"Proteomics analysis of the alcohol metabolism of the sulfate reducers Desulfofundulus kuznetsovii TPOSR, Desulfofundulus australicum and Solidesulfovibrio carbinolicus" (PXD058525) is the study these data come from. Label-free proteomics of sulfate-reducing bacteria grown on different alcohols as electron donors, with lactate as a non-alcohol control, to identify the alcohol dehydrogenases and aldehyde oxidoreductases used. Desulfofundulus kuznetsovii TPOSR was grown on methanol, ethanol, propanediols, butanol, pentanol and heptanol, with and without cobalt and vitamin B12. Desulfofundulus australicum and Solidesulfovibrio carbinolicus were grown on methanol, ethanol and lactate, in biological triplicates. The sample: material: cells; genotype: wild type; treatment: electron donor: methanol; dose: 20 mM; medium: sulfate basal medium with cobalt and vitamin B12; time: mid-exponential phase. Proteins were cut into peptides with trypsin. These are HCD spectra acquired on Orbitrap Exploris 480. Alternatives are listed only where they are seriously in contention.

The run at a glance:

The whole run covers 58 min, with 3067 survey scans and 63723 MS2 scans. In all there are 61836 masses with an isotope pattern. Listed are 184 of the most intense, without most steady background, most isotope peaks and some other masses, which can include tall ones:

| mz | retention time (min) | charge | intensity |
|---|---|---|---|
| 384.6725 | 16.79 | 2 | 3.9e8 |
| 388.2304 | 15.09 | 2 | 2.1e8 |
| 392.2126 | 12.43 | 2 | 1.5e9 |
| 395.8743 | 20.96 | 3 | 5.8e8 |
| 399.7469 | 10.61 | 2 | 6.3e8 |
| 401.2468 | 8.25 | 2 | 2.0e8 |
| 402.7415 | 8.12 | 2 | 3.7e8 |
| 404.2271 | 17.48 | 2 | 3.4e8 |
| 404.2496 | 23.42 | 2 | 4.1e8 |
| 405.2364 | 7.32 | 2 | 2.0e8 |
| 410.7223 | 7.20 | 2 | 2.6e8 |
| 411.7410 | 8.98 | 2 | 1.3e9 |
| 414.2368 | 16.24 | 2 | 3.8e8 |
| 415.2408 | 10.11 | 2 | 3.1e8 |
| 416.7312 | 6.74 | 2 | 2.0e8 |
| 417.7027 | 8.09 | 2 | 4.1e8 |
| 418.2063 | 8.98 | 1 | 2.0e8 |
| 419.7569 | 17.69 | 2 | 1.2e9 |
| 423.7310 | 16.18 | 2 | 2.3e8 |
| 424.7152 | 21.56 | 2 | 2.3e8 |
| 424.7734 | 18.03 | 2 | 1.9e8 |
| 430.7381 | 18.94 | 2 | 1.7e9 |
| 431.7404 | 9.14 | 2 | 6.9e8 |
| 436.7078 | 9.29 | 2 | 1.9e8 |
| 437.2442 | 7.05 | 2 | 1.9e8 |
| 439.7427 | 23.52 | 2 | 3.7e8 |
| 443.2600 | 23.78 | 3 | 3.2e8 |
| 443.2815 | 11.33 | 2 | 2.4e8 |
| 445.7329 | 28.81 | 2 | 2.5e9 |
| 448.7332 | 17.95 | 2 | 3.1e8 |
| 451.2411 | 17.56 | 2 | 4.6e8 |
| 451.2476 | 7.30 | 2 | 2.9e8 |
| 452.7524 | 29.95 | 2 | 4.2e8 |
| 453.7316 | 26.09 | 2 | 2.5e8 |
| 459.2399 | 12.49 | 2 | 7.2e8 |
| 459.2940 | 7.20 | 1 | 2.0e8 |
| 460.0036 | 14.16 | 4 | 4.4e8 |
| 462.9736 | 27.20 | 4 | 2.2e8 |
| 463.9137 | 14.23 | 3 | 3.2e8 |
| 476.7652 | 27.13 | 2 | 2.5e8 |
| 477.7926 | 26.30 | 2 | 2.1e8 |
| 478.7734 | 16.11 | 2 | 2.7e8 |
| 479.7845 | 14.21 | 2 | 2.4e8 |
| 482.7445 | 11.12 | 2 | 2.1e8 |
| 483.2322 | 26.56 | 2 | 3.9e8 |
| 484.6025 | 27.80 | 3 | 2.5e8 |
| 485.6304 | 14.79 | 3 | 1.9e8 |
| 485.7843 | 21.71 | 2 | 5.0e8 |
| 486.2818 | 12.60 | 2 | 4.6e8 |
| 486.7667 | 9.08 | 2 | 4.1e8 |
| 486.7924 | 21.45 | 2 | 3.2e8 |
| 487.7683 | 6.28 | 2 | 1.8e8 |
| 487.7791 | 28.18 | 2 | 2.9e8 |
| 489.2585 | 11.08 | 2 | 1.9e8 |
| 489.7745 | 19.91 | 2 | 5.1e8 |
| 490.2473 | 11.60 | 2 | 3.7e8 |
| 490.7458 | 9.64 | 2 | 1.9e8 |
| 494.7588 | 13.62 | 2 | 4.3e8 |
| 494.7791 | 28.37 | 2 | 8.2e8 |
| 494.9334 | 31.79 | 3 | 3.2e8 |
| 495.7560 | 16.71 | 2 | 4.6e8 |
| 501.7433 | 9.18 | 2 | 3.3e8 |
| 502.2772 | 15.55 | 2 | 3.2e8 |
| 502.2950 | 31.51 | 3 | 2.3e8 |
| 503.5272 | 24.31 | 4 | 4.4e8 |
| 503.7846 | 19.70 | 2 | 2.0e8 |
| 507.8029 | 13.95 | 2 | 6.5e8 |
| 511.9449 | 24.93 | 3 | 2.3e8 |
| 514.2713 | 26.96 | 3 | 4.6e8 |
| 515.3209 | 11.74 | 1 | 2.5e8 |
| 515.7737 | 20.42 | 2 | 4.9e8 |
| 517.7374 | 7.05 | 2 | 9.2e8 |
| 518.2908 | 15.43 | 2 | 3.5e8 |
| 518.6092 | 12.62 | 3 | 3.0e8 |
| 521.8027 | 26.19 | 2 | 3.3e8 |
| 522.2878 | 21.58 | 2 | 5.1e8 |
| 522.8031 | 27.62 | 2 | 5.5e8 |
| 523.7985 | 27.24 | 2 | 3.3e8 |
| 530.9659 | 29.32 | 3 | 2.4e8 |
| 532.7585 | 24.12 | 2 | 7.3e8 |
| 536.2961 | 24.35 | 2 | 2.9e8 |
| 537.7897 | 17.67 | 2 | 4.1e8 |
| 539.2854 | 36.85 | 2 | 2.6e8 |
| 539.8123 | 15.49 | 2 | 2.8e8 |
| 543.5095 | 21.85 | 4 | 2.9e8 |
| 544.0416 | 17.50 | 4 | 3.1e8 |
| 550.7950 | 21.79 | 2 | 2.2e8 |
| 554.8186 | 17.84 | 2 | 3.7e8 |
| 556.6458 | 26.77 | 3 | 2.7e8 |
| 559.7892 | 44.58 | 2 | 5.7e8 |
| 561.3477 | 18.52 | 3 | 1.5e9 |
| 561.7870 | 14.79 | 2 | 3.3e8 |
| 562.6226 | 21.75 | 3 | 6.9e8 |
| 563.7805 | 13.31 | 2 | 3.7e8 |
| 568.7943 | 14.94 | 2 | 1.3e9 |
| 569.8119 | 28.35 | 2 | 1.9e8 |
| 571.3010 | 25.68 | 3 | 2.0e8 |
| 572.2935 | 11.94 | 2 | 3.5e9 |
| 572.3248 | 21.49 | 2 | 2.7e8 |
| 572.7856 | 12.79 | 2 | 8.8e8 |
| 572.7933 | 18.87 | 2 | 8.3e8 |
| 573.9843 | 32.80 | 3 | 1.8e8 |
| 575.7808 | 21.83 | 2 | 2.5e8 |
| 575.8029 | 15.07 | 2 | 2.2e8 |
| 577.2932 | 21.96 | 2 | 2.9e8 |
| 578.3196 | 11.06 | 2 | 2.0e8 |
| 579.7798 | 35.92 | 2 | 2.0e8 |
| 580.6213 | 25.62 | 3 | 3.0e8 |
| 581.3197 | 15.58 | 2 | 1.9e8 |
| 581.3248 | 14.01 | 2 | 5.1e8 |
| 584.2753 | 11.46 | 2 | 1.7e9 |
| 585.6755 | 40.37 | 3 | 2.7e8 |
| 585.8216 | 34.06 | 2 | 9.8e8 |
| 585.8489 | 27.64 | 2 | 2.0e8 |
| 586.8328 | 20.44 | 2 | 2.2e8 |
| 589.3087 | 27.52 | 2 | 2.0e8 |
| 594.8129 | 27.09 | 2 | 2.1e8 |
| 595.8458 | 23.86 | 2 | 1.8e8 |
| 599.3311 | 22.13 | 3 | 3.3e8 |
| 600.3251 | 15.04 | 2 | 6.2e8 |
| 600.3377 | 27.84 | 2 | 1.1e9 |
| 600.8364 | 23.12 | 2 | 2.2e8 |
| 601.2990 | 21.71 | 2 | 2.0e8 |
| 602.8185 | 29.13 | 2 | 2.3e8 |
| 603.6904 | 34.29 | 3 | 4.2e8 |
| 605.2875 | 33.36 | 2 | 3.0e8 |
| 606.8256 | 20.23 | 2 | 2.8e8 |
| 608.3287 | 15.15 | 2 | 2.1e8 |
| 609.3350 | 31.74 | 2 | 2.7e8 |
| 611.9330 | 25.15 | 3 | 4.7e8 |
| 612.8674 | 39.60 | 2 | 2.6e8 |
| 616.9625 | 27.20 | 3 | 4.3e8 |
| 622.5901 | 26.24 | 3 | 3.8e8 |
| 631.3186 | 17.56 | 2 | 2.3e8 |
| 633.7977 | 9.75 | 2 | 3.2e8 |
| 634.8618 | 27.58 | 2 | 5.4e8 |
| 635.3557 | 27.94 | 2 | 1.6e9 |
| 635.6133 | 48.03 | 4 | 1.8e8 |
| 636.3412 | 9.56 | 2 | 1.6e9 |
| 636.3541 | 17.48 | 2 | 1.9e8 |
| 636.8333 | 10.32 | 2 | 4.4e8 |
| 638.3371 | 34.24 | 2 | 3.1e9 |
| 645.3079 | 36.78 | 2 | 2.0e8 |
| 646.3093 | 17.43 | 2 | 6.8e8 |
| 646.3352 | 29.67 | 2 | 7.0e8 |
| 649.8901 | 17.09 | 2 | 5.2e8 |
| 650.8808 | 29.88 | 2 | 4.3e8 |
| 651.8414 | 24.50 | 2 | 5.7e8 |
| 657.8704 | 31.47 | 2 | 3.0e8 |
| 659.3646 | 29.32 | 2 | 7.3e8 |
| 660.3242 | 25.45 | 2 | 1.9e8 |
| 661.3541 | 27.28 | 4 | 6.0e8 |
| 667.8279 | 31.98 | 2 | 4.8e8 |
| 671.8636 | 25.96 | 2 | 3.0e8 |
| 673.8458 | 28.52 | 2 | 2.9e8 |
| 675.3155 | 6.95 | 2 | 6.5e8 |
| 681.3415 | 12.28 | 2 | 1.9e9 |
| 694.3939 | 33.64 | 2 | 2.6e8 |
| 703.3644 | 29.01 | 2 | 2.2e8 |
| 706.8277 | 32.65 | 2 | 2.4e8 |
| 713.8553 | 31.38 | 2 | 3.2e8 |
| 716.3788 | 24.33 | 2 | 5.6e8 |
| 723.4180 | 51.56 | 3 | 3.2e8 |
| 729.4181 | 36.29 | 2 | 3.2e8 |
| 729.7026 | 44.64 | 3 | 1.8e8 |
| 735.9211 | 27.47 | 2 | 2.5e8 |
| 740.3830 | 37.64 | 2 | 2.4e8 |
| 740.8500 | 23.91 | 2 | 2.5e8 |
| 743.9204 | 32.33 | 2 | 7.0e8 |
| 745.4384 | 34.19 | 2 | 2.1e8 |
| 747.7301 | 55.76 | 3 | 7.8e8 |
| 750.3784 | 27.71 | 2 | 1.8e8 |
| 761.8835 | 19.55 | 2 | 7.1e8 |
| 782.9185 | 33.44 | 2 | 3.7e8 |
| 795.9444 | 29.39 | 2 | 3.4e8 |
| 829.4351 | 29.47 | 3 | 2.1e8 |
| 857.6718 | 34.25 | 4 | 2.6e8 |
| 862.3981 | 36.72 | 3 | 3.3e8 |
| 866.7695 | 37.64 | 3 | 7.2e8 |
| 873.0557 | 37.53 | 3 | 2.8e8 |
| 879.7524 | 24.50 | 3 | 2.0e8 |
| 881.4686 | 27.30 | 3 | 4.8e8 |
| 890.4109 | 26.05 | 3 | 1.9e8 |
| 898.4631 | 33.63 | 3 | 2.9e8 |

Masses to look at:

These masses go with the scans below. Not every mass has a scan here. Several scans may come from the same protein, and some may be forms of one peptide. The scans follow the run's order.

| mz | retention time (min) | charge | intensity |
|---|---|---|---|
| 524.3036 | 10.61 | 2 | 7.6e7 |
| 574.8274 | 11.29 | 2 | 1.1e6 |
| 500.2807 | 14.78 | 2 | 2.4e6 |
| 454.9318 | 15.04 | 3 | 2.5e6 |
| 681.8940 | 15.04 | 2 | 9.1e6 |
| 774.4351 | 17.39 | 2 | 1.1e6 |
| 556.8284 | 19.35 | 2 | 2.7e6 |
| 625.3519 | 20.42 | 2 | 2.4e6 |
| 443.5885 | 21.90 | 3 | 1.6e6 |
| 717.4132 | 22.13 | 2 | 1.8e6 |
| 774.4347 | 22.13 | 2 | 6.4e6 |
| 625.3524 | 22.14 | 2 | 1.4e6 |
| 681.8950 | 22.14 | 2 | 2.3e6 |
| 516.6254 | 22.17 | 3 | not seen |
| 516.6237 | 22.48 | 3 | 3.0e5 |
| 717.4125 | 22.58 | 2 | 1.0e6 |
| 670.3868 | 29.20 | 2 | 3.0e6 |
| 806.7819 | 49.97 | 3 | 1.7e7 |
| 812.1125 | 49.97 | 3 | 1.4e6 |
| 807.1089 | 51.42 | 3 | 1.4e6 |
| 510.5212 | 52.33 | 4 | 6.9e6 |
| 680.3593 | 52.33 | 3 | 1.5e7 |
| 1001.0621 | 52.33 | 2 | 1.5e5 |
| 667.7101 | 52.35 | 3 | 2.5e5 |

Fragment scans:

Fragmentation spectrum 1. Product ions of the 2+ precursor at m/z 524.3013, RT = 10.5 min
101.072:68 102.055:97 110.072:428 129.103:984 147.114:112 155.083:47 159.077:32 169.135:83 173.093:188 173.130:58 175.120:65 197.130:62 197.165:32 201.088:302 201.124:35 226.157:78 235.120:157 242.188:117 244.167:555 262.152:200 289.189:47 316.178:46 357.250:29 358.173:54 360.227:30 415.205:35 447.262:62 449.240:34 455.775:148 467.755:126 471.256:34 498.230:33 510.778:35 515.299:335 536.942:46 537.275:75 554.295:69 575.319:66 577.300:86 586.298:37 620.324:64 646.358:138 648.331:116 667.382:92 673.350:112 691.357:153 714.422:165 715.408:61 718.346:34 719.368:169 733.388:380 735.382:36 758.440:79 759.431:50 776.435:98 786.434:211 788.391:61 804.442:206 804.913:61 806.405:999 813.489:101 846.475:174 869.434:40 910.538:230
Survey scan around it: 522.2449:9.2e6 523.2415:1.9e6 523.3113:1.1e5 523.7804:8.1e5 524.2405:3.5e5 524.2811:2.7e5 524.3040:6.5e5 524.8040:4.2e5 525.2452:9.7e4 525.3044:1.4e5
Ranked matches:
1. HPVTGQALPK (0.99)
Fragment ions: 101.072 imm Q; 110.072 imm H; 129.103 y1-H2O+; 147.114 y1+; 226.157 y2-H2O+; 235.120 b2+; 244.167 y2+; 316.178 b3-H2O+; 357.250 y3+; 358.173 internal TGQA; 447.262 y9-NH3++; 455.775 y9++; 515.299 parent-H2O++; 554.295 internal PVTGQA; 620.324 b6+; 673.350 b7-H2O+; 691.357 b7+; 714.422 y7+; 786.434 b8-H2O+; 804.442 b8+; 813.489 y8+; 910.538 y9+

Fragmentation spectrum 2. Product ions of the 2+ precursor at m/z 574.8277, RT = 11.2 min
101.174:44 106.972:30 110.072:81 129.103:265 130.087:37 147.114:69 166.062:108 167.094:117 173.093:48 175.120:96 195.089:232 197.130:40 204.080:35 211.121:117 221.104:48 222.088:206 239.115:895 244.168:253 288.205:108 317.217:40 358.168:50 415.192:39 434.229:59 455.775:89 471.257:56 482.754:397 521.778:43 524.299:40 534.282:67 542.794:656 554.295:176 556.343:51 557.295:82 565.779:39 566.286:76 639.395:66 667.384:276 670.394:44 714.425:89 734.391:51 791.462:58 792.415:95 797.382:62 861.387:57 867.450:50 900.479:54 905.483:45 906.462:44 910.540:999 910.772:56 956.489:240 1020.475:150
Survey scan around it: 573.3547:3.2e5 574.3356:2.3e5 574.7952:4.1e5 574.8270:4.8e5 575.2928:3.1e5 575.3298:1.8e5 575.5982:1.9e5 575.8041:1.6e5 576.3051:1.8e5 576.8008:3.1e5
Against scan 1, this peptide measures about 101.05 Da heavier. Recurring here: that scan's y1+, y2+, y7+, y9+ and y9++. Moved by the same mass: that scan's b7+ to 792.415 (b8+ here), b8+ to 905.483 (b9+ here).
Ranked matches:
1. THPVTGQALPK (0.99)
Fragment ions: 110.072 imm H; 129.103 y1-H2O+; 130.087 y1-NH3+; 147.114 y1+; 197.130 internal PV; 211.121 a2+; 221.104 b2-H2O+; 239.115 b2+; 244.168 y2+; 455.775 y9++; 524.299 y10++; 554.295 internal PVTGQA; 556.343 y5+; 714.425 y7+; 792.415 b8+; 905.483 b9+; 910.540 y9+

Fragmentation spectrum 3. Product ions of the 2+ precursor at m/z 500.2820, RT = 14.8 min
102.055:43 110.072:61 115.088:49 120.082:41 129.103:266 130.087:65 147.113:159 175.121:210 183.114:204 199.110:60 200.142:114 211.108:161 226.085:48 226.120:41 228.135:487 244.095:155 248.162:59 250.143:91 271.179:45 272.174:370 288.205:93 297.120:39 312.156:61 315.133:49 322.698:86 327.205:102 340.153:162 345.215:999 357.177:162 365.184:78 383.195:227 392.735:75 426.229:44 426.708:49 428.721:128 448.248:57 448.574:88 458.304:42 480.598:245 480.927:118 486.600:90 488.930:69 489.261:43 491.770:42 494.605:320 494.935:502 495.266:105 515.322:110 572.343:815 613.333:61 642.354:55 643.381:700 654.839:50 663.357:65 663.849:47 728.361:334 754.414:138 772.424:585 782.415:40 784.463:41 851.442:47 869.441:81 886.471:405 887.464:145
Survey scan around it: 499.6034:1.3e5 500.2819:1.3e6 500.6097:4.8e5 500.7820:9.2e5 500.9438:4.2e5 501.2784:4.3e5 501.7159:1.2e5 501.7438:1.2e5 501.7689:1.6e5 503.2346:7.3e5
Ranked matches:
1. LNEAGGLPTK (0.99)
Fragment ions: 102.055 imm E; 129.103 y1-H2O+; 130.087 y1-NH3+; 147.113 y1+; 199.110 internal PT; 200.142 a2+; 211.108 b2-NH3+; 226.085 internal NE-H2O; 228.135 b2+; 244.095 internal NE; 248.162 y2+; 297.120 internal NEA-H2O; 315.133 internal NEA; 327.205 y3-H2O+; 340.153 b3-NH3+; 345.215 y3+; 357.177 b3+; 458.304 y4+; 491.770 parent-NH3++; 515.322 y5+; 572.343 y6+; 643.381 y7+; 754.414 y8-H2O+; 772.424 y8+; 869.441 y9-NH3+; 886.471 y9+

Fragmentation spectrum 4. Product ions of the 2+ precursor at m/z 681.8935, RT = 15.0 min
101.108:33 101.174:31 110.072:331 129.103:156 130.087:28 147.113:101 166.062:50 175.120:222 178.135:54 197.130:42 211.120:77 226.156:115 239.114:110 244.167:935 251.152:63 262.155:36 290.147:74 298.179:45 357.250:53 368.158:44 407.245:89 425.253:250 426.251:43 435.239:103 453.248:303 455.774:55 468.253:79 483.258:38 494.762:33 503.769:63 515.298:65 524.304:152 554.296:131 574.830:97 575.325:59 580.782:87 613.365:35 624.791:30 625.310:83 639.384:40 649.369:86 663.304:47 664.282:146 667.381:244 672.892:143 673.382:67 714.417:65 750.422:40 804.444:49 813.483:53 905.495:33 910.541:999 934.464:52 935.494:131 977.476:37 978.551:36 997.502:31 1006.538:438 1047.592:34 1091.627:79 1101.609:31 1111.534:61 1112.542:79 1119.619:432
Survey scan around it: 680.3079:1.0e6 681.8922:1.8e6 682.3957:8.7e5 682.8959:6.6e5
Compared with scan 2, the neutral mass is about 214.13 Da heavier. The peaks in common include that scan's y1+, y2+, y7+, y9+, y9++ and y10++. Moved by the same mass: that scan's b2+ to 453.248 (b4+ here), b8+ to 1006.538 (b10+ here), b9+ to 1119.619 (b11+ here).
Ranked matches:
1. LTTHPVTGQALPK (0.99)
Fragment ions: 101.108 imm K; 110.072 imm H; 129.103 y1-H2O+; 130.087 y1-NH3+; 147.113 y1+; 197.130 b2-H2O+; 211.120 internal TH-CO; 226.156 y2-H2O+; 239.114 internal TH; 244.167 y2+; 298.179 b3-H2O+; 357.250 y3+; 407.245 y8++; 425.253 a4+; 435.239 b4-H2O+; 453.248 b4+; 455.774 y9++; 468.253 b9++; 483.258 internal PVTGQ; 494.762 b10-H2O++; 503.769 b10++; 515.298 y10-H2O++; 524.304 y10++; 554.296 internal PVTGQA; 574.830 y11++; 613.365 y6+; 649.369 b6+; 672.892 parent-H2O++; 673.382 parent-NH3++; 714.417 y7+; 750.422 b7+; 813.483 y8+; 910.541 y9+; 935.494 b9+; 1006.538 b10+; 1047.592 y10+; 1091.627 a11+; 1101.609 b11-H2O+; 1119.619 b11+

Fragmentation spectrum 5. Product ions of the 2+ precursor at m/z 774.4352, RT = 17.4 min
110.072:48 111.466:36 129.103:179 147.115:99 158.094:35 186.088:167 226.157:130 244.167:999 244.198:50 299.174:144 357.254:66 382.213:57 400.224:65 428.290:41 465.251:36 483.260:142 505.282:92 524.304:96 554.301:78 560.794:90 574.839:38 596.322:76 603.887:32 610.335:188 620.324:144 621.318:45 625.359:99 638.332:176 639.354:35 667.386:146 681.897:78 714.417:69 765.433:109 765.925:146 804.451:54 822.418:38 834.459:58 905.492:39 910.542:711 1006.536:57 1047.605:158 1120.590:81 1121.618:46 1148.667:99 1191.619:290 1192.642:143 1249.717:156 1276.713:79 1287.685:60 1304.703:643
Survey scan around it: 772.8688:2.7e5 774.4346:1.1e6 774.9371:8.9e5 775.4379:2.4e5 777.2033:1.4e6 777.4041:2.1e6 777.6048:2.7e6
Relative to scan 4, this peptide measures about 185.08 Da heavier. Recurring here: scan 4's y1+, y2+, y3+, y7+, y9+, y10+, y10++ and y11++. Shifted by that mass, divided by the ion's charge: that scan's b4+ to 638.332 (b6+ here), b6+ to 834.459 (b8+ here), b9+ to 1120.590 (b11+ here), b9++ to 560.794 (b11++ here), b10+ to 1191.619 (b12+ here).
Ranked matches:
1. NALTTHPVTGQALPK (0.99)
Fragment ions: 110.072 imm H; 129.103 y1-H2O+; 147.115 y1+; 158.094 a2+; 186.088 b2+; 226.157 y2-H2O+; 244.167 y2+; 299.174 b3+; 357.254 y3+; 382.213 b4-H2O+; 400.224 b4+; 428.290 y4+; 483.260 b5-H2O+; 524.304 y10++; 554.301 internal PVTGQA; 560.794 b11++; 574.839 y11++; 596.322 b12++; 610.335 a6+; 620.324 b6-H2O+; 625.359 y12++; 638.332 b6+; 681.897 y13++; 714.417 y7+; 765.433 parent-H2O++; 765.925 parent-NH3++; 834.459 b8+; 910.542 y9+; 1047.605 y10+; 1120.590 b11+; 1148.667 y11+; 1191.619 b12+; 1249.717 y12+; 1276.713 a13+; 1287.685 b13-NH3+; 1304.703 b13+

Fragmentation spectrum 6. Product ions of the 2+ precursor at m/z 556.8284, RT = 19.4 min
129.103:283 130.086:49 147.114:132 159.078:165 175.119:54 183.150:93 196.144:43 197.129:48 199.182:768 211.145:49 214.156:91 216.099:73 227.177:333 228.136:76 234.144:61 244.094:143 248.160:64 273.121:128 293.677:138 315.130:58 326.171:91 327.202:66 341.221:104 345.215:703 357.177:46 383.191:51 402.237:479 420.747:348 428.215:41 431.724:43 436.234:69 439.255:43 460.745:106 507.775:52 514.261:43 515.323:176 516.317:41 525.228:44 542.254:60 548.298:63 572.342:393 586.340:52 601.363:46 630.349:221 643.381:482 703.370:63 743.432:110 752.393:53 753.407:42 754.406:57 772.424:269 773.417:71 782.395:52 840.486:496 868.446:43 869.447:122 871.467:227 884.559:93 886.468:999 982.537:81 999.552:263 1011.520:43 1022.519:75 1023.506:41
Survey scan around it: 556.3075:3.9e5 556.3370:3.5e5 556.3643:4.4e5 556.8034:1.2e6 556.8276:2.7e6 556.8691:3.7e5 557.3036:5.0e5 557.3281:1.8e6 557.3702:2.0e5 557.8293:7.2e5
Relative to scan 3, this peptide measures about 113.09 Da heavier. Shared peaks include that scan's y1+, y2+, y3+, y5+, y6+, y7+, y8+ and y9+. Moved by the same mass: that scan's b2+ to 341.221 (b3+ here).
Ranked matches:
1. ILNEAGGLPTK (0.90)
Fragment ions: 129.103 y1-H2O+; 130.086 y1-NH3+; 147.114 y1+; 183.150 internal LP-CO; 199.182 a2+; 211.145 internal LP; 216.099 internal NE-CO; 227.177 b2+; 228.136 internal LN; 244.094 internal NE; 248.160 y2+; 315.130 internal NEA; 327.202 y3-H2O+; 341.221 b3+; 345.215 y3+; 357.177 internal LNE; 428.215 internal LNEA; 515.323 y5+; 572.342 y6+; 643.381 y7+; 772.424 y8+; 869.447 y9-NH3+; 886.468 y9+; 999.552 y10+

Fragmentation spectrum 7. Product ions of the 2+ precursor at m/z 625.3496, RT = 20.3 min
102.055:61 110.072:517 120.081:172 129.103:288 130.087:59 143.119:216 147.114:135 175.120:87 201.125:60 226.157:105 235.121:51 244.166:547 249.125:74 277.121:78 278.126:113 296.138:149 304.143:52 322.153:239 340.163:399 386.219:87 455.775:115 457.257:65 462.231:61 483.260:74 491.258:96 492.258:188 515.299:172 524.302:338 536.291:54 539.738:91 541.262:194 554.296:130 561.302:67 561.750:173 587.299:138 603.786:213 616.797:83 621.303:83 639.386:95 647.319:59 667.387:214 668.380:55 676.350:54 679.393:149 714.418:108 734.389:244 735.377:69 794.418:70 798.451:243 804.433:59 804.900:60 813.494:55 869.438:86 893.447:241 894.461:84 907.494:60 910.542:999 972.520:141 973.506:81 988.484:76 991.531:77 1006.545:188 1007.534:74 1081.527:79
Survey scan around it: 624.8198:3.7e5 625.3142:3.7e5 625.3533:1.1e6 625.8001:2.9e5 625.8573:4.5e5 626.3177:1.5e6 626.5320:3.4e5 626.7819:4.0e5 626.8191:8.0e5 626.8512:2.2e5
Compared with scan 2, the neutral mass is about 101.04 Da heavier. Shared peaks include scan 2's y1+, y2+, y7+, y9+, y9++ and y10++. Shifted by that mass: scan 2's b2+ to 340.163 (b3+ here), b8+ to 893.447 (b9+ here), b9+ to 1006.545 (b10+ here).
Ranked matches:
1. TTHPVTGQALPK (0.99)
Fragment ions: 110.072 imm H; 129.103 y1-H2O+; 130.087 y1-NH3+; 147.114 y1+; 201.125 internal VT; 226.157 y2-H2O+; 235.121 internal HP; 244.166 y2+; 322.153 b3-H2O+; 340.163 b3+; 455.775 y9++; 483.260 internal PVTGQ; 515.299 y10-H2O++; 524.302 y10++; 536.291 b5+; 554.296 internal PVTGQA; 676.350 b7-H2O+; 714.418 y7+; 813.494 y8+; 893.447 b9+; 910.542 y9+; 1006.545 b10+

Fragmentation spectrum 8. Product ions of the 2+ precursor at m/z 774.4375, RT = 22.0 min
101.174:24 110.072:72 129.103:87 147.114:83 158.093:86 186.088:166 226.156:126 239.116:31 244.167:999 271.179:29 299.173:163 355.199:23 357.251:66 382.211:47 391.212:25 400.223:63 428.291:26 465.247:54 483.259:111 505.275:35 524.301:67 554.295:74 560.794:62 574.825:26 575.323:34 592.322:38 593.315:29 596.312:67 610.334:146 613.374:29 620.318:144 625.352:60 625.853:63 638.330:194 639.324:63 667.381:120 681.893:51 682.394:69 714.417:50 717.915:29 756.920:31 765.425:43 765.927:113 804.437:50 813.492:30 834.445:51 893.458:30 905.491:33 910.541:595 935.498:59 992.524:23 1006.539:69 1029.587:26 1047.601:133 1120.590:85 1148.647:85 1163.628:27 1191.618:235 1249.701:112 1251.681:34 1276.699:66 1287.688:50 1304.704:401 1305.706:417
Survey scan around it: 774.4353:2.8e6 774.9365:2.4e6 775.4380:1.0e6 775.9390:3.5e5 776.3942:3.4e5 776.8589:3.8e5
Same precursor as scan 5, but 5 min later. The peaks in common include that scan's y9+, y10+, y10++, y11+, y11++, y12+, y12++ and y13++.
Ranked matches:
1. NALTTHPVTGQALPK (0.99)
Fragment ions: 110.072 imm H; 129.103 y1-H2O+; 147.114 y1+; 158.093 a2+; 186.088 b2+; 226.156 y2-H2O+; 239.116 internal TH; 244.167 y2+; 271.179 a3+; 299.173 b3+; 355.199 internal PVTG; 357.251 y3+; 382.211 b4-H2O+; 400.223 b4+; 428.291 y4+; 483.259 b5-H2O+; 524.301 y10++; 554.295 internal PVTGQA; 560.794 b11++; 574.825 y11++; 575.323 y11++ isotope; 596.312 b12++; 610.334 a6+; 613.374 y6+; 620.318 b6-H2O+; 625.352 y12++; 625.853 y12++ isotope; 638.330 b6+; 681.893 y13++; 682.394 y13++ isotope; 714.417 y7+; 765.425 parent-H2O++; 765.927 parent-NH3++; 813.492 y8+; 834.445 b8+; 910.541 y9+; 935.498 b9+; 992.524 b10+; 1029.587 y10-H2O+; 1047.601 y10+; 1120.590 b11+; 1148.647 y11+; 1163.628 a12+; 1191.618 b12+; 1249.701 y12+; 1276.699 a13+; 1287.688 b13-NH3+; 1304.704 b13+; 1305.706 b13+ isotope

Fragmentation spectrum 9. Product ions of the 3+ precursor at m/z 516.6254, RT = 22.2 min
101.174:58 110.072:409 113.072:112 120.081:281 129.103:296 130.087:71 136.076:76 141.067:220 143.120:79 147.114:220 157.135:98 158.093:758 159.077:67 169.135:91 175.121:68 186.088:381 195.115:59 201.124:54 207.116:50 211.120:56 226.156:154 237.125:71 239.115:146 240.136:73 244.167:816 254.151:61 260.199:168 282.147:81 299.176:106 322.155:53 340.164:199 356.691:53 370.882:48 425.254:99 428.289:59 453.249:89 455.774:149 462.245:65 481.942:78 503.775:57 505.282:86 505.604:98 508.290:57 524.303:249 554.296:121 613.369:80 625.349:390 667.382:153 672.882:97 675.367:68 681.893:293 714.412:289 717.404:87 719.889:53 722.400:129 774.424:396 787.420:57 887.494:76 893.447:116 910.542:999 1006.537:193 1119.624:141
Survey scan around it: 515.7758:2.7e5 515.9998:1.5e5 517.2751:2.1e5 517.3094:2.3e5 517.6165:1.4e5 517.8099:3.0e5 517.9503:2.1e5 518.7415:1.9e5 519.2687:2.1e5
Same neutral mass as scan 5, at another charge, but 5 min later. Recurring here: that scan's y1+, y2+, y4+, y7+, y9+, y10++, y12++ and y13++.
Ranked matches:
1. NALTTHPVTGQALPK (0.99)
Fragment ions: 110.072 imm H; 129.103 y1-H2O+; 130.087 y1-NH3+; 141.067 internal TG-H2O; 147.114 y1+; 158.093 a2+; 159.077 internal TG; 186.088 b2+; 201.124 internal VT; 211.120 internal TH-CO; 226.156 y2-H2O+; 239.115 internal TH; 244.167 y2+; 282.147 b3-NH3+; 299.176 b3+; 340.164 internal TTH; 428.289 y4+; 453.249 internal LTTH; 455.774 y9++; 524.303 y10++; 554.296 internal PVTGQA; 613.369 y6+; 625.349 y12++; 672.882 y13-H2O++; 681.893 y13++; 714.412 y7+; 717.404 y14++; 910.542 y9+

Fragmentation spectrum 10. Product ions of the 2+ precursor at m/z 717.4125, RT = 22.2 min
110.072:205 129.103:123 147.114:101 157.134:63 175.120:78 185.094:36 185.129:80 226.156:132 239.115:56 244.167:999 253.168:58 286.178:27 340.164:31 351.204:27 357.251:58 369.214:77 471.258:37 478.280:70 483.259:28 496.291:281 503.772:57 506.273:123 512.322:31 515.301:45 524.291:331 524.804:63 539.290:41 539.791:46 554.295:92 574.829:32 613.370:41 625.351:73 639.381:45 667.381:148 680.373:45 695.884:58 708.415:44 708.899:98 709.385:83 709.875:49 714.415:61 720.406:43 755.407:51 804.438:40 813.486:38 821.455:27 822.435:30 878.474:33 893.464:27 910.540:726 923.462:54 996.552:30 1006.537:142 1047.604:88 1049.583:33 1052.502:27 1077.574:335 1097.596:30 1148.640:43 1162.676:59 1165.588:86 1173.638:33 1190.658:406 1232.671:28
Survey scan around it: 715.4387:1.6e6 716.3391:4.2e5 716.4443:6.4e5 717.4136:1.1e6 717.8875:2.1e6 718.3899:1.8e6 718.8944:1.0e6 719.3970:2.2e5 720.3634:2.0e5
Compared with scan 4, this peptide measures about 71.04 Da heavier. Recurring here: scan 4's y2+, y3+, y6+, y7+, y8+, y9+, y10+ and y11++. Shifted by that mass, divided by the ion's charge: scan 4's b4+ to 524.291 (b5+ here), b6+ to 720.406 (b7+ here), b7+ to 821.455 (b8+ here), b9+ to 1006.537 (b10+ here), b9++ to 503.772 (b10++ here).
Ranked matches:
1. ALTTHPVTGQALPK (0.99)
Fragment ions: 110.072 imm H; 129.103 y1-H2O+; 147.114 y1+; 157.134 a2+; 185.129 b2+; 226.156 y2-H2O+; 239.115 internal TH; 244.167 y2+; 286.178 b3+; 340.164 internal TTH; 357.251 y3+; 369.214 b4-H2O+; 483.259 internal PVTGQ; 496.291 a5+; 503.772 b10++; 506.273 b5-H2O+; 515.301 y10-H2O++; 524.291 b5+; 539.290 b11++; 539.791 b11++ isotope; 554.295 internal PVTGQA; 574.829 y11++; 613.370 y6+; 625.351 y12++; 708.899 parent-NH3++; 714.415 y7+; 720.406 b7+; 813.486 y8+; 821.455 b8+; 878.474 b9+; 910.540 y9+; 1006.537 b10+; 1047.604 y10+; 1049.583 a11+; 1077.574 b11+; 1148.640 y11+; 1173.638 b12-NH3+; 1190.658 b12+; 1232.671 y12-NH3+

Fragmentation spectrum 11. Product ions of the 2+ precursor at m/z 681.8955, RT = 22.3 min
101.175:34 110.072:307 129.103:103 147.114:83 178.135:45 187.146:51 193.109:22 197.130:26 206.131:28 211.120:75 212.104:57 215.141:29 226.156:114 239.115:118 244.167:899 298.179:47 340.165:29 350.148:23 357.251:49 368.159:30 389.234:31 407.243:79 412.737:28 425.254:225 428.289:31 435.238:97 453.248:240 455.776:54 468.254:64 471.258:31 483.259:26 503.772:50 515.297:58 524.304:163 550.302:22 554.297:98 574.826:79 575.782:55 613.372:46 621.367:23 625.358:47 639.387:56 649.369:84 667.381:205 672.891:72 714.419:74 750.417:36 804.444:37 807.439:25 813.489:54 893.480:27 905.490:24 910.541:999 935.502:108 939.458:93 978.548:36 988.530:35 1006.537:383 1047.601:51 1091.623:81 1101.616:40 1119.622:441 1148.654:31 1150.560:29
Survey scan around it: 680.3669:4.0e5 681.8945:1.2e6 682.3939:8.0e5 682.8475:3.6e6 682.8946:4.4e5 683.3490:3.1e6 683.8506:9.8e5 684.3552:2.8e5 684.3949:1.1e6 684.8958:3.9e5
The same precursor as scan 4, but 7 min later. Recurring here: that scan's y6+, y7+, y8+, y9+, y9++, y10+, y10++ and y11++.
Ranked matches:
1. LTTHPVTGQALPK (0.99)
Fragment ions: 110.072 imm H; 129.103 y1-H2O+; 147.114 y1+; 187.146 a2+; 197.130 b2-H2O+; 211.120 internal TH-CO; 215.141 b2+; 226.156 y2-H2O+; 239.115 internal TH; 244.167 y2+; 298.179 b3-H2O+; 340.165 internal TTH; 357.251 y3+; 425.254 a4+; 428.289 y4+; 435.238 b4-H2O+; 453.248 b4+; 455.776 y9++; 468.254 b9++; 483.259 internal PVTGQ; 503.772 b10++; 515.297 y10-H2O++; 524.304 y10++; 550.302 b5+; 554.297 internal PVTGQA; 574.826 y11++; 613.372 y6+; 625.358 y12++; 649.369 b6+; 672.891 parent-H2O++; 714.419 y7+; 750.417 b7+; 807.439 b8+; 813.489 y8+; 910.541 y9+; 935.502 b9+; 978.548 a10+; 988.530 b10-H2O+; 1006.537 b10+; 1047.601 y10+; 1091.623 a11+; 1101.616 b11-H2O+; 1119.622 b11+; 1148.654 y11+

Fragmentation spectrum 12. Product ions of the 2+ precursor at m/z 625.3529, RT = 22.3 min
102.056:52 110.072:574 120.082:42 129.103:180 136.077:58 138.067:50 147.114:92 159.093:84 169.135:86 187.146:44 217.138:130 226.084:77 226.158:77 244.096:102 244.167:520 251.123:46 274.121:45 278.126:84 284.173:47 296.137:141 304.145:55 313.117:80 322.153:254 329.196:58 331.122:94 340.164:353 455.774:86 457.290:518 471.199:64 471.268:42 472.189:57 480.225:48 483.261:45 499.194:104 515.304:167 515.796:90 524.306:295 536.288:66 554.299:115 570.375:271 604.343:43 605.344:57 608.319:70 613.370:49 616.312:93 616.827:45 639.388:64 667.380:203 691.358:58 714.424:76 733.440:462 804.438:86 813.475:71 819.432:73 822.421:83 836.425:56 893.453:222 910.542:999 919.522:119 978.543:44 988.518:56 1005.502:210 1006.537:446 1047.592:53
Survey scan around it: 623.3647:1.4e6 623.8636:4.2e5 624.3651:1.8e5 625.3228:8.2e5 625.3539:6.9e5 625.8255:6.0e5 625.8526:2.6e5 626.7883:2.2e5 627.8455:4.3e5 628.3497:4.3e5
Same precursor as scan 7, but 2 min later. Recurring here: that scan's b9+, b10+, y1+, y2+, y7+, y9+, y9++ and y10++.
Ranked matches:
1. TTHPVTGQALPK (0.99)
Fragment ions: 110.072 imm H; 129.103 y1-H2O+; 147.114 y1+; 226.158 y2-H2O+; 244.167 y2+; 322.153 b3-H2O+; 340.164 b3+; 455.774 y9++; 483.261 internal PVTGQ; 515.304 y10-H2O++; 515.796 y10-NH3++; 524.306 y10++; 536.288 b5+; 554.299 internal PVTGQA; 613.370 y6+; 714.424 y7+; 822.421 b8+; 893.453 b9+; 910.542 y9+; 978.543 a10+; 988.518 b10-H2O+; 1006.537 b10+; 1047.592 y10+

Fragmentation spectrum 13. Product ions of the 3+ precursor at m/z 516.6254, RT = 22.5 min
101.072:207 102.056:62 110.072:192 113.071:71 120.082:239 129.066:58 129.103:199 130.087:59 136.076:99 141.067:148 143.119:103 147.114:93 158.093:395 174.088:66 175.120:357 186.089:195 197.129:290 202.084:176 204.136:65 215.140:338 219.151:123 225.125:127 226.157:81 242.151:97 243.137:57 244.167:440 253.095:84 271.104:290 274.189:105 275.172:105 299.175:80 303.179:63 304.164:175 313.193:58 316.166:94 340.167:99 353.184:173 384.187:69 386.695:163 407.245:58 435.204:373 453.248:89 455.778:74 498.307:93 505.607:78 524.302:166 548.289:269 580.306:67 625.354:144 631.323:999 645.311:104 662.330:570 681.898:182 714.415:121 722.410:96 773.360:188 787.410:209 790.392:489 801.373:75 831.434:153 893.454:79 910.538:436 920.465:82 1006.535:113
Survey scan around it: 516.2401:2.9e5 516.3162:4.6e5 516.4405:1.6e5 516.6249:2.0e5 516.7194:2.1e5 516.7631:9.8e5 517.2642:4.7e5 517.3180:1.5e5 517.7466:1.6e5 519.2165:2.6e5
Same precursor as scan 9 and at about the same time. Shared peaks include scan 9's y1+, y2+, y7+, y9+, y9++, y10++, y12++ and y13++.
Ranked matches:
1. NALTTHPVTGQALPK (0.99)
Fragment ions: 101.072 imm Q; 110.072 imm H; 129.103 y1-H2O+; 130.087 y1-NH3+; 147.114 y1+; 158.093 a2+; 186.089 b2+; 226.157 y2-H2O+; 244.167 y2+; 299.175 b3+; 340.167 internal TTH; 407.245 y8++; 453.248 internal LTTH; 455.778 y9++; 524.302 y10++; 625.354 y12++; 681.898 y13++; 714.415 y7+; 910.538 y9+

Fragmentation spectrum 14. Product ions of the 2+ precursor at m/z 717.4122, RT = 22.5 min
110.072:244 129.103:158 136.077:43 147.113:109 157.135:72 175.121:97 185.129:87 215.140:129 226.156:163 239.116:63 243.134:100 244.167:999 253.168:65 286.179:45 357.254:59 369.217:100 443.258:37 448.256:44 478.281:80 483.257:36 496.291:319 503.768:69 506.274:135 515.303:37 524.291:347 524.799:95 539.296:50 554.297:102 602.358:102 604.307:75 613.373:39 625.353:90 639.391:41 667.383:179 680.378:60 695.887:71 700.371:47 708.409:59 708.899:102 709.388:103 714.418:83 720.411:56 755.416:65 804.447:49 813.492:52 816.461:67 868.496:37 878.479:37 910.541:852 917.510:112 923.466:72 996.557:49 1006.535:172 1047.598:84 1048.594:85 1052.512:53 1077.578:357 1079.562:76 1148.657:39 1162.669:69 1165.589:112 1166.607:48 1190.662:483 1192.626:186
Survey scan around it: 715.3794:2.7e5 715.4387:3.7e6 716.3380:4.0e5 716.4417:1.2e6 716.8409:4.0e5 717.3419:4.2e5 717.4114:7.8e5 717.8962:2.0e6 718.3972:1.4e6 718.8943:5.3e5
Same precursor as scan 10 and at about the same time. The peaks in common include that scan's y3+, y6+, y7+, y8+, y9+, y10+, y11+ and y12++.
Ranked matches:
1. ALTTHPVTGQALPK (0.99)
Fragment ions: 110.072 imm H; 129.103 y1-H2O+; 147.113 y1+; 157.135 a2+; 185.129 b2+; 215.140 internal LT; 226.156 y2-H2O+; 239.116 internal TH; 244.167 y2+; 286.179 b3+; 357.254 y3+; 369.217 b4-H2O+; 483.257 internal PVTGQ; 496.291 a5+; 503.768 b10++; 506.274 b5-H2O+; 515.303 y10-H2O++; 524.291 b5+; 539.296 b11++; 554.297 internal PVTGQA; 613.373 y6+; 625.353 y12++; 708.409 parent-H2O++; 708.899 parent-NH3++; 714.418 y7+; 720.411 b7+; 813.492 y8+; 878.479 b9+; 910.541 y9+; 1006.535 b10+; 1047.598 y10+; 1048.594 y10+ isotope; 1077.578 b11+; 1148.657 y11+; 1162.669 a12+; 1190.662 b12+

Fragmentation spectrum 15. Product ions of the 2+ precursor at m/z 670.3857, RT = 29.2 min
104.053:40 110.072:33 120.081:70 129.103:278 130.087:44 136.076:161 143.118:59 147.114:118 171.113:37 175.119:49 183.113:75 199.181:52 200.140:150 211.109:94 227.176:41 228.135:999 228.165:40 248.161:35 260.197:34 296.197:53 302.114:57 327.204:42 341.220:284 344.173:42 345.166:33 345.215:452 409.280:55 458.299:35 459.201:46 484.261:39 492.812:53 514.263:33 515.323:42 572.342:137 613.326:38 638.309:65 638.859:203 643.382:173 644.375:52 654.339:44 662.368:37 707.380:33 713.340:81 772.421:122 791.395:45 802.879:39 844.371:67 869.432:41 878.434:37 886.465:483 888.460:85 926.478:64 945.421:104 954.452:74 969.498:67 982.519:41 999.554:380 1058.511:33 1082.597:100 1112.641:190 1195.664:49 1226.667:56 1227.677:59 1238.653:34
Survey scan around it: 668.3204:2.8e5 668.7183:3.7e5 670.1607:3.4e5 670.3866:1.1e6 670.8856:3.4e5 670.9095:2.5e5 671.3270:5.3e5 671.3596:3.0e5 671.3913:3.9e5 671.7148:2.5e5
Against scan 6, the neutral mass is about 227.11 Da heavier. Recurring here: that scan's y2+, y3+, y5+, y6+, y7+, y8+, y9+ and y10+.
Ranked matches:
1. INILNEAGGLPTK (0.99)
Fragment ions: 129.103 y1-H2O+; 130.087 y1-NH3+; 143.118 internal GL-CO; 147.114 y1+; 171.113 internal GL; 199.181 internal IL-CO; 200.140 a2+; 211.109 b2-NH3+; 227.176 internal IL; 228.135 b2+; 248.161 y2+; 327.204 y3-H2O+; 341.220 b3+; 345.215 y3+; 458.299 y4+; 515.323 y5+; 572.342 y6+; 643.382 y7+; 772.421 y8+; 869.432 y9-NH3+; 886.465 y9+; 982.519 y10-NH3+; 999.554 y10+; 1112.641 y11+; 1226.667 y12+; 1227.677 y12+ isotope

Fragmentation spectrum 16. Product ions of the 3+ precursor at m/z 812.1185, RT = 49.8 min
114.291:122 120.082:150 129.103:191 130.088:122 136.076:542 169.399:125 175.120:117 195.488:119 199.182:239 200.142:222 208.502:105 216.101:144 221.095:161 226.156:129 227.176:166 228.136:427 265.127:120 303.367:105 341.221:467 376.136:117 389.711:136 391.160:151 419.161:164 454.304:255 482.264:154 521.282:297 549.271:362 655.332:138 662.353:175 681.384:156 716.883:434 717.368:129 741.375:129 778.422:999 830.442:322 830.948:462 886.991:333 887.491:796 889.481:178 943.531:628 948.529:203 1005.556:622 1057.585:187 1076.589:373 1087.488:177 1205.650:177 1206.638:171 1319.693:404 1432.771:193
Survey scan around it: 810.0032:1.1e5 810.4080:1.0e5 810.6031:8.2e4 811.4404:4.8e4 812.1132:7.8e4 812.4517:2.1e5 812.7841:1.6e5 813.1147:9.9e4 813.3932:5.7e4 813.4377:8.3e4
Ranked matches:
1. YGTNILINILNEAGGLP[Oxidation]TKNFR (0.35)
Fragment ions: 120.082 imm F; 136.076 imm Y; 175.120 y1+; 199.182 internal IL-CO; 200.142 internal NI-CO; 216.101 internal TN; 221.095 b2+; 227.176 internal IL; 228.136 internal NI; 341.221 internal NIL; 389.711 y6++; 419.161 b4-NH3+; 454.304 internal NILI; 549.271 b5+; 662.353 b6+; 716.883 y13++; 778.422 y6+; 830.442 y15++; 830.948 y15++ isotope; 886.991 y16++; 889.481 b8+; 943.531 y17++; 948.529 y8+; 1005.556 y9+; 1076.589 y10+; 1205.650 y11+; 1319.693 y12+; 1432.771 y13+

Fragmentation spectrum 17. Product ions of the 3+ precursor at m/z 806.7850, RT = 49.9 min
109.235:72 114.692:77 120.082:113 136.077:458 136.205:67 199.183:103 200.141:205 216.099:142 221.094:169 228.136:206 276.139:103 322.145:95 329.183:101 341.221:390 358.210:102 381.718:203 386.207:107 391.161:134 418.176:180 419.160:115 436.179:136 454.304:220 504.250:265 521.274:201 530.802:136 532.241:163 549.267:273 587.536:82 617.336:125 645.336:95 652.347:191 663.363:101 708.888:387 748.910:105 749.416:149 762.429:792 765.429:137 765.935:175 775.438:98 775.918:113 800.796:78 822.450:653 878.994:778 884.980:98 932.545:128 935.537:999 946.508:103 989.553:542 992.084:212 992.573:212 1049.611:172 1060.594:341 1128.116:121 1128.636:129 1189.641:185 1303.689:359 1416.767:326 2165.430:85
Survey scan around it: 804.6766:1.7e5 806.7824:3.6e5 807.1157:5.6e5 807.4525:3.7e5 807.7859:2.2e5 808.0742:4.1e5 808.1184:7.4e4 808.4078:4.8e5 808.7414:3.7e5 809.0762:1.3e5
Ranked matches:
1. YGTNILINILNEAGGLPTKNFR (0.99)
Fragment ions: 120.082 imm F; 136.077 imm Y; 200.141 internal NI-CO; 216.099 internal TN; 221.094 b2+; 228.136 internal NI; 322.145 b3+; 329.183 internal TNI; 341.221 internal NIL; 381.718 y6++; 386.207 internal GTNI; 418.176 b4-H2O+; 419.160 b4-NH3+; 436.179 b4+; 454.304 internal NILI; 521.274 a5+; 530.802 y10++; 532.241 b5-NH3+; 549.267 b5+; 645.336 b6-NH3+; 652.347 y12++; 708.888 y13++; 762.429 y6+; 765.429 y14++; 765.935 y14++ isotope; 775.438 b7+; 822.450 y15++; 878.994 y16++; 932.545 y8+; 935.537 y17++; 989.553 y9+; 992.084 y18++; 1060.594 y10+; 1189.641 y11+; 1303.689 y12+; 1416.767 y13+

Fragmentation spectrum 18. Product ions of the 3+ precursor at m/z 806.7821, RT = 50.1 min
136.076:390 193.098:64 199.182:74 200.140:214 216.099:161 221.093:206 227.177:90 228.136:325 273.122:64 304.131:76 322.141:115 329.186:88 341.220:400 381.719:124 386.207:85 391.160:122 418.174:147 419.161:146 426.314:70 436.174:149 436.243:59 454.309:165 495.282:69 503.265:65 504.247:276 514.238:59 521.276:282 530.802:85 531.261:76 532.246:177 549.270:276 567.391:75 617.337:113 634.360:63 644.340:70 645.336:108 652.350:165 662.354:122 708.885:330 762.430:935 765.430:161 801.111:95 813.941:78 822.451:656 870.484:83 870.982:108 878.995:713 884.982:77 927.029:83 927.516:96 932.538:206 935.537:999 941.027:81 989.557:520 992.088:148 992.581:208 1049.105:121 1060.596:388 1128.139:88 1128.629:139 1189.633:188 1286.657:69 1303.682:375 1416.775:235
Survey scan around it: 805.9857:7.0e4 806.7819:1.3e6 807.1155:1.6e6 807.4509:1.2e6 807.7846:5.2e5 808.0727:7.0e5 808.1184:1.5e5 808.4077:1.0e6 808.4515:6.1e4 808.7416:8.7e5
The same precursor as scan 17 and at about the same time. The peaks in common include that scan's y12++, y13+, y13++, y14++, y15++, y16++, y17++ and y18++.
Ranked matches:
1. YGTNILINILNEAGGLPTKNFR (0.99)
Fragment ions: 136.076 imm Y; 193.098 a2+; 199.182 internal IL-CO; 200.140 internal NI-CO; 216.099 internal TN; 221.093 b2+; 227.177 internal IL; 228.136 internal NI; 273.122 internal GTN; 304.131 b3-H2O+; 322.141 b3+; 329.186 internal TNI; 341.220 internal NIL; 381.719 y6++; 386.207 internal GTNI; 418.174 b4-H2O+; 419.161 b4-NH3+; 454.309 internal NILI; 495.282 y9++; 521.276 a5+; 530.802 y10++; 531.261 b5-H2O+; 532.246 b5-NH3+; 549.270 b5+; 634.360 a6+; 644.340 b6-H2O+; 652.350 y12++; 662.354 b6+; 708.885 y13++; 762.430 y6+; 765.430 y14++; 801.111 parent-NH3+++; 813.941 y15-NH3++; 822.451 y15++; 870.484 y16-NH3++; 870.982 y16-NH3++ isotope; 878.995 y16++; 927.029 y17-NH3++; 932.538 y8+; 935.537 y17++; 989.557 y9+; 992.088 y18++; 992.581 y18++ isotope; 1049.105 y19++; 1060.596 y10+; 1128.139 y21++; 1189.633 y11+; 1286.657 y12-NH3+; 1303.682 y12+; 1416.775 y13+

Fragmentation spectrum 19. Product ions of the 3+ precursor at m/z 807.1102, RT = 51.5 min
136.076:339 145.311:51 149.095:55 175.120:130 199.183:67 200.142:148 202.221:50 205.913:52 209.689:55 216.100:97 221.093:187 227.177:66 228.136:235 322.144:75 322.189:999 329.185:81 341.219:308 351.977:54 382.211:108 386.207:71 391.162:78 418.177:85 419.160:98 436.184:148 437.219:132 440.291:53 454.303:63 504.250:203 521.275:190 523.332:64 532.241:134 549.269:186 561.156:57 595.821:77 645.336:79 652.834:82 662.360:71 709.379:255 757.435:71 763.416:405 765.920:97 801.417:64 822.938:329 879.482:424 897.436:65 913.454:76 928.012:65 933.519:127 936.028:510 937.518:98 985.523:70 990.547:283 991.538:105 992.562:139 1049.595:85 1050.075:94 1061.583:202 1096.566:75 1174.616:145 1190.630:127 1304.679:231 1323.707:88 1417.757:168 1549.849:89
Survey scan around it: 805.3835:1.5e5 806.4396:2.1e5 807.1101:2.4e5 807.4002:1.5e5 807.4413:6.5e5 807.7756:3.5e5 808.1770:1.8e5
Against scan 17, the neutral mass is about 0.98 Da heavier. Shared peaks include scan 17's b2+, b3+, b4+ and b5+. Moved by the same mass, divided by the ion's charge: scan 17's y6+ to 763.416, y6++ to 382.211, y8+ to 933.519, y9+ to 990.547, y10+ to 1061.583.
Ranked matches:
1. YGTNILINILNEAGGLPTKN[Deamidated]FR (0.99)
Fragment ions: 136.076 imm Y; 175.120 y1+; 199.183 internal IL-CO; 200.142 internal NI-CO; 216.100 internal TN; 221.093 b2+; 227.177 internal IL; 228.136 internal NI; 322.144 b3+; 322.189 y2+; 329.185 internal TNI; 341.219 internal NIL; 382.211 y6++; 386.207 internal GTNI; 418.177 b4-H2O+; 419.160 b4-NH3+; 436.184 b4+; 437.219 y3+; 440.291 internal LPTK; 454.303 internal NILI; 521.275 a5+; 532.241 b5-NH3+; 549.269 b5+; 595.821 y11++; 645.336 b6-NH3+; 652.834 y12++; 662.360 b6+; 709.379 y13++; 757.435 b7-H2O+; 763.416 y6+; 765.920 y14++; 822.938 y15++; 879.482 y16++; 933.519 y8+; 936.028 y17++; 990.547 y9+; 992.562 y18++; 1049.595 y19++; 1061.583 y10+; 1190.630 y11+; 1304.679 y12+; 1417.757 y13+

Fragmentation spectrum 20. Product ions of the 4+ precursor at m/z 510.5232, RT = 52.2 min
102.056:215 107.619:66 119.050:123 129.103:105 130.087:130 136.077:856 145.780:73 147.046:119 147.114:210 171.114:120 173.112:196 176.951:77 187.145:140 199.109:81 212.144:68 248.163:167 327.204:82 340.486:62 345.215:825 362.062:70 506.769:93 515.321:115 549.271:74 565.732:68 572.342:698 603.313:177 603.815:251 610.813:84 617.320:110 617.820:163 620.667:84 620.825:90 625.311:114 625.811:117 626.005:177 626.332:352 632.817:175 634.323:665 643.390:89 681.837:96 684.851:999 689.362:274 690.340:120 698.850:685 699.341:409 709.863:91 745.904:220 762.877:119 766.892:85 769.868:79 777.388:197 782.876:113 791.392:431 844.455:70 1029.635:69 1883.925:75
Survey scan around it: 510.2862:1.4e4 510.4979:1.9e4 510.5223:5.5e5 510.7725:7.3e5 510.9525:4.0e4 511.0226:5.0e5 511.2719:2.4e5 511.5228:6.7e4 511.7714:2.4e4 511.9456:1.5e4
Ranked matches:
1. YGTNILINILNEAGGLPTK with a potassium ion in place of a proton (+37.956 Da) (unlocalised) (0.40)
Fragment ions: 129.103 y1-H2O+; 130.087 y1-NH3+; 136.077 imm Y; 147.114 y1+; 173.112 y3++; 248.163 y2+; 327.204 y3-H2O+; 345.215 y3+; 515.321 y5+; 549.271 b5+; 572.342 y6+; 632.817 y12++; 643.390 y7+; 689.362 y13++; 745.904 y14++

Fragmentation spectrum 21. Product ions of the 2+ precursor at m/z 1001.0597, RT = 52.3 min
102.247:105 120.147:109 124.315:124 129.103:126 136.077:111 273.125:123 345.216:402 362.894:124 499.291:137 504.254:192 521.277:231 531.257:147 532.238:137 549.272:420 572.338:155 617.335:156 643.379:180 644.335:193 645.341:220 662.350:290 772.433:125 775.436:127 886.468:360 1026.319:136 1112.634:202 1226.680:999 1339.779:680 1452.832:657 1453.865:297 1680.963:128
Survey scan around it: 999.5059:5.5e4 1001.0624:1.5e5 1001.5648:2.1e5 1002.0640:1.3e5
Relative to scan 18, this peptide measures about 417.22 Da lighter. Recurring here: that scan's b5+ and b6+. Moved by the same mass: that scan's y6+ to 345.216 (y3+ here), y9+ to 572.338 (y6+ here), y10+ to 643.379 (y7+ here), y12+ to 886.468 (y9+ here).
Ranked matches:
1. YGTNILINILNEAGGLPTK (0.99)
Fragment ions: 129.103 y1-H2O+; 136.077 imm Y; 345.216 y3+; 521.277 a5+; 531.257 b5-H2O+; 532.238 b5-NH3+; 549.272 b5+; 572.338 y6+; 643.379 y7+; 644.335 b6-H2O+; 662.350 b6+; 772.433 y8+; 775.436 b7+; 886.468 y9+; 1112.634 y11+; 1226.680 y12+; 1339.779 y13+; 1452.832 y14+

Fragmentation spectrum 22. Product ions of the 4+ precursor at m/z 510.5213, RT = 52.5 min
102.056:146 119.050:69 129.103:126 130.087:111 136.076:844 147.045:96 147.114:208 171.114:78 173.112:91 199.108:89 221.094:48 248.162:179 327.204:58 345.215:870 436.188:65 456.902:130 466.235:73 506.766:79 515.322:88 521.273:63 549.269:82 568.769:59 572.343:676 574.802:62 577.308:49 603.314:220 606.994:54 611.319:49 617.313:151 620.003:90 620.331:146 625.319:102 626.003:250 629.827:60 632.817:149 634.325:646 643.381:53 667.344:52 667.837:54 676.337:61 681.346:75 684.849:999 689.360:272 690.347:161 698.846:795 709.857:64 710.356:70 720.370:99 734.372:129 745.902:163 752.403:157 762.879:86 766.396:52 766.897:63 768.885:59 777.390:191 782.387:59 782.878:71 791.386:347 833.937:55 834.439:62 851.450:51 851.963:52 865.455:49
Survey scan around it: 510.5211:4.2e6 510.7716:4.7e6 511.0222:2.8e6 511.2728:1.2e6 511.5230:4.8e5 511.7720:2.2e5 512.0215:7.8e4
Relative to scan 21, the neutral mass is about 37.95 Da heavier. The peaks in common include that scan's b5+, y3+, y6+ and y7+.
Ranked matches:
1. YGTNILINILNEAGGLPTK with a calcium ion in place of two protons (+37.947 Da); the site is not settled (0.90)
Fragment ions: 129.103 y1-H2O+; 130.087 y1-NH3+; 136.076 imm Y; 147.114 y1+; 173.112 y3++; 221.094 b2+; 248.162 y2+; 327.204 y3-H2O+; 345.215 y3+; 436.188 b4+; 515.322 y5+; 521.273 a5+; 549.269 b5+; 572.343 y6+; 632.817 y12++; 643.381 y7+; 689.360 y13++; 745.902 y14++

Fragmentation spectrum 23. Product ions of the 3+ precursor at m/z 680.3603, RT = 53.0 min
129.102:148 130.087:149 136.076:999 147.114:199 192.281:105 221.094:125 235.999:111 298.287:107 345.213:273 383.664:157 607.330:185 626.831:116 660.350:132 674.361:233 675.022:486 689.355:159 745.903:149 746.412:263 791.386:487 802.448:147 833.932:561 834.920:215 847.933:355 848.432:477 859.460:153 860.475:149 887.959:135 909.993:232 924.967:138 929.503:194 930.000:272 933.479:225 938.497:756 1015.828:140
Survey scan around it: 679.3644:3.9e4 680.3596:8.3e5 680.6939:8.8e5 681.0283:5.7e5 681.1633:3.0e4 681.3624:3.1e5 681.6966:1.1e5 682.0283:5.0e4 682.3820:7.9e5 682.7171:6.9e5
Ranked matches:
1. YGTNILINILNEAGGLPTK with a calcium ion in place of two protons (+37.947 Da); the site is not settled (0.40)
Fragment ions: 129.102 y1-H2O+; 130.087 y1-NH3+; 136.076 imm Y; 147.114 y1+; 221.094 b2+; 345.213 y3+; 674.361 parent-H2O+++; 689.355 y13++; 745.903 y14++; 746.412 y14++ isotope; 802.448 y15++; 859.460 y16++; 909.993 y17++; 929.503 y18-H2O++; 930.000 y18-NH3++; 938.497 y18++

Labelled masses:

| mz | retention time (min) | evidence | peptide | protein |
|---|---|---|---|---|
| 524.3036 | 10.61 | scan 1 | HPVTGQALPK | Aldehyde ferredoxin oxidoreductase (A0A4V0YQC8) |
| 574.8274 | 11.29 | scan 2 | THPVTGQALPK | Aldehyde ferredoxin oxidoreductase (A0A4V0YQC8) |
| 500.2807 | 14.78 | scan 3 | LNEAGGLPTK | Aldehyde ferredoxin oxidoreductase (A0A4V0YQC8) |
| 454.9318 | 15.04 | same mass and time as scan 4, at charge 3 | LTTHPVTGQALPK | Aldehyde ferredoxin oxidoreductase (A0A4V0YQC8) |
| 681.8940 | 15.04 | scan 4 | LTTHPVTGQALPK | Aldehyde ferredoxin oxidoreductase (A0A4V0YQC8) |
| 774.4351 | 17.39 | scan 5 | NALTTHPVTGQALPK | Aldehyde ferredoxin oxidoreductase (A0A4V0YQC8) |
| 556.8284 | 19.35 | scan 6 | ILNEAGGLPTK | Aldehyde ferredoxin oxidoreductase (A0A4V0YQC8) |
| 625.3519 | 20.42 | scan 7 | TTHPVTGQALPK | Aldehyde ferredoxin oxidoreductase (A0A4V0YQC8) |
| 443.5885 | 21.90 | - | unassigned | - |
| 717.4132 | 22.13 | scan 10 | ALTTHPVTGQALPK | Aldehyde ferredoxin oxidoreductase (A0A4V0YQC8) |
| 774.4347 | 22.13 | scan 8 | NALTTHPVTGQALPK | Aldehyde ferredoxin oxidoreductase (A0A4V0YQC8) |
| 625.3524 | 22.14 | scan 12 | TTHPVTGQALPK | Aldehyde ferredoxin oxidoreductase (A0A4V0YQC8) |
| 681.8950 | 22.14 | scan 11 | LTTHPVTGQALPK | Aldehyde ferredoxin oxidoreductase (A0A4V0YQC8) |
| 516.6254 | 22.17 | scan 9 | NALTTHPVTGQALPK | Aldehyde ferredoxin oxidoreductase (A0A4V0YQC8) |
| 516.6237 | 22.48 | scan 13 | NALTTHPVTGQALPK | Aldehyde ferredoxin oxidoreductase (A0A4V0YQC8) |
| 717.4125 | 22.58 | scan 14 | ALTTHPVTGQALPK | Aldehyde ferredoxin oxidoreductase (A0A4V0YQC8) |
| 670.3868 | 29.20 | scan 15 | INILNEAGGLPTK | Aldehyde ferredoxin oxidoreductase (A0A4V0YQC8) |
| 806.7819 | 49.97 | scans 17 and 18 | YGTNILINILNEAGGLPTKNFR | Aldehyde ferredoxin oxidoreductase (A0A4V0YQC8) |
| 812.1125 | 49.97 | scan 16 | YGTNILINILNEAGGLP[Oxidation]TKNFR (only a guess) | Aldehyde ferredoxin oxidoreductase (A0A4V0YQC8), if the peptide is right |
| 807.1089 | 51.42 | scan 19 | YGTNILINILNEAGGLPTKN[Deamidated]FR | Aldehyde ferredoxin oxidoreductase (A0A4V0YQC8) |
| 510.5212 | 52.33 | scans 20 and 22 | YGTNILINILNEAGGLPTK, carrying a calcium ion in place of two protons (+37.947 Da) at an undetermined site | Aldehyde ferredoxin oxidoreductase (A0A4V0YQC8) |
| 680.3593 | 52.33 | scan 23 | YGTNILINILNEAGGLPTK plus a calcium ion in place of two protons (+37.947 Da), site not determined (only a guess) | Aldehyde ferredoxin oxidoreductase (A0A4V0YQC8), if the peptide is right |
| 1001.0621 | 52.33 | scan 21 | YGTNILINILNEAGGLPTK | Aldehyde ferredoxin oxidoreductase (A0A4V0YQC8) |
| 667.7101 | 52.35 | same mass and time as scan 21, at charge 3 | YGTNILINILNEAGGLPTK | Aldehyde ferredoxin oxidoreductase (A0A4V0YQC8) |

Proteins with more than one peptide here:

- Scans 1, 2, 3, 4, 5, 6, 7, 8, 9, 10, 11, 12, 13, 14, 15, 17, 18, 19, 21 and 22: 11 peptides of Aldehyde ferredoxin oxidoreductase (C3Y92_00790, A0A4V0YQC8, Solidesulfovibrio carbinolicus). These scans cover residues 228-264 of its 575 residues. Scans 16, 20 and 23 may belong here too.